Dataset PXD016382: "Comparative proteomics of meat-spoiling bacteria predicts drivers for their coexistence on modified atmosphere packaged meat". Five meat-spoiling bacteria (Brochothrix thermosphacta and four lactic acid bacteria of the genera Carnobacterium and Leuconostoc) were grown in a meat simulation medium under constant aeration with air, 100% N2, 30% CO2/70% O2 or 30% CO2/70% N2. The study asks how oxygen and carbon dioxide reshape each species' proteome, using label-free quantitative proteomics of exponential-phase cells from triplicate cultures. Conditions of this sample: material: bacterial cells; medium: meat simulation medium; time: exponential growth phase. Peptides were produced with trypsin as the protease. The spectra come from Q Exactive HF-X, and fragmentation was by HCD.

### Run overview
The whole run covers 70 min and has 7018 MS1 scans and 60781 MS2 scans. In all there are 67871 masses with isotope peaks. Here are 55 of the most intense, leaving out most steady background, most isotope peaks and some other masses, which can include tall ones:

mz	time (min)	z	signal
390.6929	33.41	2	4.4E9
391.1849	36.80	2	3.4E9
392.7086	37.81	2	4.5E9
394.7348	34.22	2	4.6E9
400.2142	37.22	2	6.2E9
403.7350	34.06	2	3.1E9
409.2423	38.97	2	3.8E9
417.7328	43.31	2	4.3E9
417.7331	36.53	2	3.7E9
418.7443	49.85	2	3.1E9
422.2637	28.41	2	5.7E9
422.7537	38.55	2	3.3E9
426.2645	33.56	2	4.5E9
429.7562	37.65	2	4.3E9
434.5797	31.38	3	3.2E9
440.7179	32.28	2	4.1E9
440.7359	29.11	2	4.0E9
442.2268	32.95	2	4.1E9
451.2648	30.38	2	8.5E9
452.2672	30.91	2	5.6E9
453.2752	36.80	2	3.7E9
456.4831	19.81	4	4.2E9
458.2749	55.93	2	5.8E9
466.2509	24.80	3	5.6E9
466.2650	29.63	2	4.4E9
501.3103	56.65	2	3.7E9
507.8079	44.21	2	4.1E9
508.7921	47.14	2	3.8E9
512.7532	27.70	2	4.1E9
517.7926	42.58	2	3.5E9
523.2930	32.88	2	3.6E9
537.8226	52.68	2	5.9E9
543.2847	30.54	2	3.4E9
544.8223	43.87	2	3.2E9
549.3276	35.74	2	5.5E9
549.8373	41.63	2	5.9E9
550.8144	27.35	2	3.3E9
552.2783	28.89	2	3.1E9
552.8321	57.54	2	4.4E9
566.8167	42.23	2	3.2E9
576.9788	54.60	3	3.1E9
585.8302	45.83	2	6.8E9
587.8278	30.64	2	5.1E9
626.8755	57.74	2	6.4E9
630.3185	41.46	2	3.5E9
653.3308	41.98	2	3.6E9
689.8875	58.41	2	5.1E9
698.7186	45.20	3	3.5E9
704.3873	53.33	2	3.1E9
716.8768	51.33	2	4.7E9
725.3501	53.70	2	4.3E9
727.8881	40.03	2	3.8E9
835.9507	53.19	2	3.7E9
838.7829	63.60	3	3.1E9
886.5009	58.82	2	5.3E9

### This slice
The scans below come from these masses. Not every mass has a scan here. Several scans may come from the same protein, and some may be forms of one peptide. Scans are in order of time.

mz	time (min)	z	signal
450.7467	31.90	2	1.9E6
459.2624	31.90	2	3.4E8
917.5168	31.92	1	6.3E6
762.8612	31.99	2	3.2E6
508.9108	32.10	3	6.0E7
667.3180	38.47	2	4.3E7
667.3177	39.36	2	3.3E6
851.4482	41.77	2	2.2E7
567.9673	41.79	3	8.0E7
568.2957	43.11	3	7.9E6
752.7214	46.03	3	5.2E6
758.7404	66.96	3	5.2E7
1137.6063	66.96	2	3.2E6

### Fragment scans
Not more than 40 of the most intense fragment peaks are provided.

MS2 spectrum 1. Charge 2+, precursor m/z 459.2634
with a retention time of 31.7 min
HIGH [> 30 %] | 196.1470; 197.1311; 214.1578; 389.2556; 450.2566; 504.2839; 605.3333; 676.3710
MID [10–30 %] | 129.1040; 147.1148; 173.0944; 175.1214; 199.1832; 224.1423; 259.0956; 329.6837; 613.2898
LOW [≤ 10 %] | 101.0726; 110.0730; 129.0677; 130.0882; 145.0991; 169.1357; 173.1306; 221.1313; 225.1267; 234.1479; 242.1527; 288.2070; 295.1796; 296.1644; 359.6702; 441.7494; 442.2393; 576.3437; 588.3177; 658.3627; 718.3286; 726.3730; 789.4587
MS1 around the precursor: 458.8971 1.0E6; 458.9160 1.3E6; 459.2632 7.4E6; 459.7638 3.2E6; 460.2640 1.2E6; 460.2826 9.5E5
Call: QIATDTIR
Chance of being right: 99%
Source protein: S-adenosylmethionine synthase (metK, A0AB35G1F3)
Marked peaks: y1 = 175.1214; y2 = 288.2070; y3 = 389.2556; y4 = 504.2839; y5 = 605.3333; y6 = 676.3710; y7 = 789.4587; b2 = 242.1527; y6-18 = 658.3627; y6-18^2 = 329.6837; b2-18 = 224.1423; b2-17 = 225.1267; b3-18 = 295.1796; b3-17 = 296.1644; b6-17 = 613.2898; b7-17 = 726.3730; a1 = 101.0726; a2 = 214.1578; precursor-18^2 = 450.2566; internal-AT-28 = 145.0991; internal-AT = 173.0944

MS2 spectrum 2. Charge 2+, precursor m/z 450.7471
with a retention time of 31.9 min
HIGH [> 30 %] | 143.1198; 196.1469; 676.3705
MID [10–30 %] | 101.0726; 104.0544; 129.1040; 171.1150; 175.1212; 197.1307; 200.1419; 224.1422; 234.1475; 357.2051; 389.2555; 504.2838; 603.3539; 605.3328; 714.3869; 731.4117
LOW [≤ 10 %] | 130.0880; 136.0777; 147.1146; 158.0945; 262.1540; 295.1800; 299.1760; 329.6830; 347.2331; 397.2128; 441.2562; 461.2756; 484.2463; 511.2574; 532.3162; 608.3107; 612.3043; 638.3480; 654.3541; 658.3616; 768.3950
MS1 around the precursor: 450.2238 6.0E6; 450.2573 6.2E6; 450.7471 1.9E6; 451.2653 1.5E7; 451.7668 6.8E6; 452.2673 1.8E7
Compared with scan 1, the neutral mass is about 17.03 Da lighter. Shared peaks include that scan's y1, y3, y4, y5 and y6.
Call: [Gln->pyro-Glu]-QIATDTIR
Chance of being right: 99%
Source protein: S-adenosylmethionine synthase (metK, A0AB35G1F3)
Marked peaks: y1 = 175.1212; y3 = 389.2555; y4 = 504.2838; y5 = 605.3328; y6 = 676.3705; b4 = 397.2128; y1-17 = 158.0945; y6-18 = 658.3616; y6-18^2 = 329.6830; a2 = 197.1307; imm Q = 101.0726
Apparently also in the isolation window: GLQAANISK (2+), giving y1 = 147.1146; b2 = 171.1150; y2 = 234.1475; b3 = 299.1760; y3 = 347.2331; y4 = 461.2756; y5 = 532.3162; y6 = 603.3539; y7 = 731.4117

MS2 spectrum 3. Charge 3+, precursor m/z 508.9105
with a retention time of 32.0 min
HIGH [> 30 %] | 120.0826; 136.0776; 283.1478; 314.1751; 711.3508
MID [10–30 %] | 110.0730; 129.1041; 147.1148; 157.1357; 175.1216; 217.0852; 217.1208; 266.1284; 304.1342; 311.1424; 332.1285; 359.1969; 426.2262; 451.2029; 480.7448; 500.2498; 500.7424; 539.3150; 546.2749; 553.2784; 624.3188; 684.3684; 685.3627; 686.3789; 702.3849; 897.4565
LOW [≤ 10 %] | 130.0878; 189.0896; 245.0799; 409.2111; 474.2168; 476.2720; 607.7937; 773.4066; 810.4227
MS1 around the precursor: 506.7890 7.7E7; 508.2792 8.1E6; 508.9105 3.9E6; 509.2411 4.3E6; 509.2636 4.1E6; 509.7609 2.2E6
Call: YFTSESVSAGHPDK
Chance of being right: 99%
Source protein: S-adenosylmethionine synthase (metK, A0AB35G1F3)
Marked peaks: y1 = 147.1148; y3 = 359.1969; y5 = 553.2784; y6 = 624.3188; y7 = 711.3508; y8 = 810.4227; y9 = 897.4565; y12^2 = 607.7937; b2 = 311.1424; y1-18 = 129.1041; y1-17 = 130.0878; a2 = 283.1478; internal-TS = 189.0896; internal-SE = 217.0852; internal-AGH = 266.1284; imm H = 110.0730; imm F = 120.0826; imm Y = 136.0776

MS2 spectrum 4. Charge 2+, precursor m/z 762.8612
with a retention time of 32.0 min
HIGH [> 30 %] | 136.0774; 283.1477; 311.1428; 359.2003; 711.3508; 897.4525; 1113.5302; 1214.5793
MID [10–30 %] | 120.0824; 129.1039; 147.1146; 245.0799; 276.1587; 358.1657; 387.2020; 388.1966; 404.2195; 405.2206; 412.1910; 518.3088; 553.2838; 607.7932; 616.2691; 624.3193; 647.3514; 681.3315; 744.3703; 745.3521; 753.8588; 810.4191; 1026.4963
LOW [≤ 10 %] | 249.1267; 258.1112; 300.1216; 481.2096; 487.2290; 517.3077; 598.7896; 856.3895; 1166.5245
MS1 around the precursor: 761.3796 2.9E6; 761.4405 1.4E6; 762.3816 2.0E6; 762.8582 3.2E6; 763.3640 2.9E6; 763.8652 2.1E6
The same neutral mass as scan 3, at another charge and at about the same time. The peaks in common include scan 3's y1, y3, y5, y6, y7, y8, y9 and y12^2.
Call: YFTSESVSAGHPDK
Chance of being right: 99%
Source protein: S-adenosylmethionine synthase (metK, A0AB35G1F3)
Marked peaks: y1 = 147.1146; y3 = 359.2003; y5 = 553.2838; y6 = 624.3193; y7 = 711.3508; y8 = 810.4191; y9 = 897.4525; y10 = 1026.4963; y11 = 1113.5302; y12 = 1214.5793; y12^2 = 607.7932; y13^2 = 681.3315; b2 = 311.1428; b3 = 412.1910; b11 = 1166.5245; y1-18 = 129.1039; y12-18^2 = 598.7896; b4-18 = 481.2096; a2 = 283.1477; precursor-18^2 = 753.8588; internal-FT = 249.1267; imm F = 120.0824; imm Y = 136.0774

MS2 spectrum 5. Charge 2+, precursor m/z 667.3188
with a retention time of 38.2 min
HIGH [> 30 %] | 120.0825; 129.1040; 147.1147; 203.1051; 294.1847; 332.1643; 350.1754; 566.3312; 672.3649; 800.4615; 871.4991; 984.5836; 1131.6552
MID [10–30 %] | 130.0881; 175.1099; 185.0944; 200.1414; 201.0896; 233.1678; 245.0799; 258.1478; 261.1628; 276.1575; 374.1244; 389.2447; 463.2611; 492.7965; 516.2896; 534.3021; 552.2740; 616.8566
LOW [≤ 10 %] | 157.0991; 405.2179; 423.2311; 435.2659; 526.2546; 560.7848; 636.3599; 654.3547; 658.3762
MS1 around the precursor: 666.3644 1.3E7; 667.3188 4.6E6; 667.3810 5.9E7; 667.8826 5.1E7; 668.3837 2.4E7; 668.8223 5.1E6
Call: AEVSVELDDNDK
Chance of being right: 60%
Source protein: S-adenosylmethionine synthase (metK, A0AB35G1F3), if the peptide is right
Marked peaks: y1 = 147.1147; b2 = 201.0896; y1-18 = 129.1040; y1-17 = 130.0881

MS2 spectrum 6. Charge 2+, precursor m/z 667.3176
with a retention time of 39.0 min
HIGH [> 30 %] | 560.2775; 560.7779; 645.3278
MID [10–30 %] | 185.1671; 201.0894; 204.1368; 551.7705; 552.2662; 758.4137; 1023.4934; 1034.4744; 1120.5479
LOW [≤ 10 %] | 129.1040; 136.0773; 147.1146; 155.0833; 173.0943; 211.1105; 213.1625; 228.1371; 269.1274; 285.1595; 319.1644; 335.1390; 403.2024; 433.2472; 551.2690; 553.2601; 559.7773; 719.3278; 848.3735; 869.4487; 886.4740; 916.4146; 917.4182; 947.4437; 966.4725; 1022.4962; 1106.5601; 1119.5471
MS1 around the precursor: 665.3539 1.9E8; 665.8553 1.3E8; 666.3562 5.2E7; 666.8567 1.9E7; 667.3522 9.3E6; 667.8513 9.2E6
Call: AEVSVELDDNDK
Chance of being right: 90%
Source protein: S-adenosylmethionine synthase (metK, A0AB35G1F3)
Marked peaks: y1 = 147.1146; y6 = 719.3278; y7 = 848.3735; y8 = 947.4437; y9 = 1034.4744; b2 = 201.0894; y1-18 = 129.1040; a2 = 173.0943

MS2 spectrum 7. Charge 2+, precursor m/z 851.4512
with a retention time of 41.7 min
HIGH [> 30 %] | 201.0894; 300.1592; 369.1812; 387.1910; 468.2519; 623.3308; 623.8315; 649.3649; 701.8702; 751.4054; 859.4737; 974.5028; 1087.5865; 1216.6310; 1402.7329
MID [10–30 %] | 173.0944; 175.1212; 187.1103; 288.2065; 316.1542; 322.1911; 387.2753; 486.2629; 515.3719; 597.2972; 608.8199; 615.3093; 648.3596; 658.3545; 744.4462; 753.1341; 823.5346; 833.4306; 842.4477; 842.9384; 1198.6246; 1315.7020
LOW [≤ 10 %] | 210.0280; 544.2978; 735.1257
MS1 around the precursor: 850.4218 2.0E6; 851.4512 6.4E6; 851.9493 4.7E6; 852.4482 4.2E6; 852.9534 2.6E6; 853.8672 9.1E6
Compared with scan 6, the neutral mass is about 368.27 Da heavier. Recurring here: scan 6's b2. Shifted by that mass: that scan's y1 to 515.3719 (y4 here), y6 to 1087.5865 (y9 here), y7 to 1216.6310 (y10 here), y8 to 1315.7020 (y11 here), y9 to 1402.7329 (y12 here).
Call: AEVSVELDDNDKVIR
Chance of being right: 99%
Source protein: S-adenosylmethionine synthase (metK, A0AB35G1F3)
Marked peaks: y1 = 175.1212; y2 = 288.2065; y3 = 387.2753; y4 = 515.3719; y6 = 744.4462; y7 = 859.4737; y8 = 974.5028; y9 = 1087.5865; y9^2 = 544.2978; y10 = 1216.6310; y10^2 = 608.8199; y11 = 1315.7020; y11^2 = 658.3545; y12 = 1402.7329; y12^2 = 701.8702; y13^2 = 751.4054; b2 = 201.0894; b3 = 300.1592; b4 = 387.1910; b5 = 486.2629; b6 = 615.3093; y10-18 = 1198.6246; b4-18 = 369.1812; b5-18 = 468.2519; b6-18 = 597.2972; a2 = 173.0944; precursor-18^2 = 842.4477; precursor-17^2 = 842.9384; internal-VS = 187.1103; internal-EVS = 316.1542

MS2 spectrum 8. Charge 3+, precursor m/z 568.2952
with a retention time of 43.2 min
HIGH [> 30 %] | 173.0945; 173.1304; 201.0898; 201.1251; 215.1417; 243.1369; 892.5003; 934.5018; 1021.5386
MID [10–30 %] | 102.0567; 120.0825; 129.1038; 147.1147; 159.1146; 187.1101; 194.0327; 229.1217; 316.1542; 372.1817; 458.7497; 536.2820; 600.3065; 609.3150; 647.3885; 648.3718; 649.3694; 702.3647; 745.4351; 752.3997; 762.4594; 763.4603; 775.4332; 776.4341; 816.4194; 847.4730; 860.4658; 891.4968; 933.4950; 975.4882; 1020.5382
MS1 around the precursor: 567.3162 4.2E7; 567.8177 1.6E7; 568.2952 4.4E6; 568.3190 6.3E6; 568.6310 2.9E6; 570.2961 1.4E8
Relative to scan 7, this peptide measures about 0.98 Da heavier. Shared peaks include scan 7's b2. Moved by the same mass, divided by the ion's charge: that scan's y6 to 745.4351, y7 to 860.4658, y8 to 975.4882, y10^2 to 609.3150, y12^2 to 702.3647.
Call: AEVSVELDDN[Deamidated]DKVIR
Chance of being right: 80%
Source protein: S-adenosylmethionine synthase (metK, A0AB35G1F3), if the peptide is right
Marked peaks: y6 = 745.4351; y7 = 860.4658; y8 = 975.4882; y10^2 = 609.3150; y12^2 = 702.3647; y14^2 = 816.4194; b2 = 201.0898; y9-17^2 = 536.2820; y10-18^2 = 600.3065; a2 = 173.0945; internal-EVS = 316.1542; imm E = 102.0567

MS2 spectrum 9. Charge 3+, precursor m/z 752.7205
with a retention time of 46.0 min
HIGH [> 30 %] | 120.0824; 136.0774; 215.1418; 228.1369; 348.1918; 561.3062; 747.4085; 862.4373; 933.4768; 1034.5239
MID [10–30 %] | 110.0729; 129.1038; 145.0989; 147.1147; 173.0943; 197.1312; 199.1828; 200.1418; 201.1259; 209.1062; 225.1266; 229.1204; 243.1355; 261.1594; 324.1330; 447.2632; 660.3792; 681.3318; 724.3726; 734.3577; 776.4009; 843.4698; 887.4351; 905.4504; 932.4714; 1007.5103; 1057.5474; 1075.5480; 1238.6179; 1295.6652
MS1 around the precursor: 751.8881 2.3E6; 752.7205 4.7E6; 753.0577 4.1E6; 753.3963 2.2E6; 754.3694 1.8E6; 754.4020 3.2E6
Call: EIGYNKAELGFTADSVNVSNK
Chance of being right: 99%
Source protein: S-adenosylmethionine synthase (metK, A0AB35G1F3)
Marked peaks: y1 = 147.1147; y2 = 261.1594; y3 = 348.1918; y4 = 447.2632; y5 = 561.3062; y6 = 660.3792; y7 = 747.4085; y8 = 862.4373; y9 = 933.4768; y10 = 1034.5239; y12 = 1238.6179; y19^2 = 1007.5103; b2 = 243.1355; b7 = 776.4009; b8 = 905.4504; b10 = 1075.5480; y1-18 = 129.1038; b2-18 = 225.1266; b8-18 = 887.4351; b10-18 = 1057.5474; a2 = 215.1418; internal-TA-28 = 145.0989; internal-TA = 173.0943; internal-KA = 200.1418; imm F = 120.0824; imm Y = 136.0774

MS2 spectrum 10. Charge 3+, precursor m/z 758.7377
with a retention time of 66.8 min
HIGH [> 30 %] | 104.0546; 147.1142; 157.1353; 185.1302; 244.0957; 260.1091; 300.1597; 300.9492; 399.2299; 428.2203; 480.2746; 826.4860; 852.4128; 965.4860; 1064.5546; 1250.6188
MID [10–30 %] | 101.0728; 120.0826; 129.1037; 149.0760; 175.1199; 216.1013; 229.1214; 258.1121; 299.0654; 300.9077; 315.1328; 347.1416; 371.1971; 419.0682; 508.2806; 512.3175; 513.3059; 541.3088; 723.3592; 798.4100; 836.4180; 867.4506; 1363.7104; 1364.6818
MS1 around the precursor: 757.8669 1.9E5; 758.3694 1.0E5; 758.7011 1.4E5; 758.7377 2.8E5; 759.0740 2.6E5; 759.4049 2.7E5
Call: IADQIADAILDAVLEQDPHAR
Chance of being right: 99%
Source protein: S-adenosylmethionine synthase (metK, A0AB35G1F3)
Marked peaks: y1 = 175.1199; y4 = 480.2746; y6 = 723.3592; y7 = 852.4128; y8 = 965.4860; y9 = 1064.5546; y11 = 1250.6188; y12 = 1363.7104; y16^2 = 867.4506; b2 = 185.1302; b3 = 300.1597; b4 = 428.2203; b5 = 541.3088; b8 = 798.4100; a2 = 157.1353; a5 = 513.3059; internal-DQ-28 = 216.1013; internal-LD = 229.1214; internal-DQ = 244.0957; internal-EQ = 258.1121; internal-ADQ = 315.1328; internal-LEQ = 371.1971; internal-LDAV = 399.2299; imm Q = 101.0728

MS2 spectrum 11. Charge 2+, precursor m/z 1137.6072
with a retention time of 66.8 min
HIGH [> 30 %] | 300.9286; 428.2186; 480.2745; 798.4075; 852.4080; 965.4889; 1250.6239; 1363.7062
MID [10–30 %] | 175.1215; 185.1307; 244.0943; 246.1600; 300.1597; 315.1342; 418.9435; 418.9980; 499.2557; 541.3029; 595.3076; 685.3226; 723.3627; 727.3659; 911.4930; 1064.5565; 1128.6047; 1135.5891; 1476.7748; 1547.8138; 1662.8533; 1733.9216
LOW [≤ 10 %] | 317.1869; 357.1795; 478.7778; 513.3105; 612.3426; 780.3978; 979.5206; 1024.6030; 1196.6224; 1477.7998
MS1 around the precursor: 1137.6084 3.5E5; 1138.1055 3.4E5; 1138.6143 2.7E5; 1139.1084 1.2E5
Same neutral mass as scan 10, in a different charge state and at about the same time. Shared peaks include that scan's y1, y4, y6, y7, y8, y9, y11 and y12.
Call: IADQIADAILDAVLEQDPHAR
Chance of being right: 99%
Source protein: S-adenosylmethionine synthase (metK, A0AB35G1F3)
Marked peaks: y1 = 175.1215; y2 = 246.1600; y4 = 480.2745; y6 = 723.3627; y7 = 852.4080; y8 = 965.4889; y9 = 1064.5565; y10 = 1135.5891; y11 = 1250.6239; y12 = 1363.7062; y13 = 1476.7748; y14 = 1547.8138; y15 = 1662.8533; y16 = 1733.9216; b2 = 185.1307; b3 = 300.1597; b4 = 428.2186; b5 = 541.3029; b6 = 612.3426; b7 = 727.3659; b8 = 798.4075; b9 = 911.4930; y18-17^2 = 979.5206; b6-17 = 595.3076; b8-18 = 780.3978; a5 = 513.3105; precursor-18^2 = 1128.6047; internal-DQ = 244.0943; internal-ADQ = 315.1342; internal-DQI = 357.1795

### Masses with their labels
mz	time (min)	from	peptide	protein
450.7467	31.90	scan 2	[Gln->pyro-Glu]-QIATDTIR	metK
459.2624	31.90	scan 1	QIATDTIR	metK
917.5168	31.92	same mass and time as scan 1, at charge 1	QIATDTIR	metK
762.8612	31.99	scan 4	YFTSESVSAGHPDK	metK
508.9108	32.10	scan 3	YFTSESVSAGHPDK	metK
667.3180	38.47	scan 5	AEVSVELDDNDK (uncertain)	metK, if the peptide is right
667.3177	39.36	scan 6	AEVSVELDDNDK	metK
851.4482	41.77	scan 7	AEVSVELDDNDKVIR	metK
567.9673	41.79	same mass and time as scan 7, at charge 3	AEVSVELDDNDKVIR	metK
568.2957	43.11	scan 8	AEVSVELDDN[Deamidated]DKVIR (uncertain)	metK, if the peptide is right
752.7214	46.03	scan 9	EIGYNKAELGFTADSVNVSNK	metK
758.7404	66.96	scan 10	IADQIADAILDAVLEQDPHAR	metK
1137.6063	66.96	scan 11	IADQIADAILDAVLEQDPHAR	metK

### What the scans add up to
- Scans 1, 2, 3, 4, 6, 7, 9, 10 and 11: 6 peptides of S-adenosylmethionine synthase (metK, A0AB35G1F3). These scans cover residues 4-38, 66-94 and 168-182 of its 385 residues. Scans 5 and 8 may belong here too.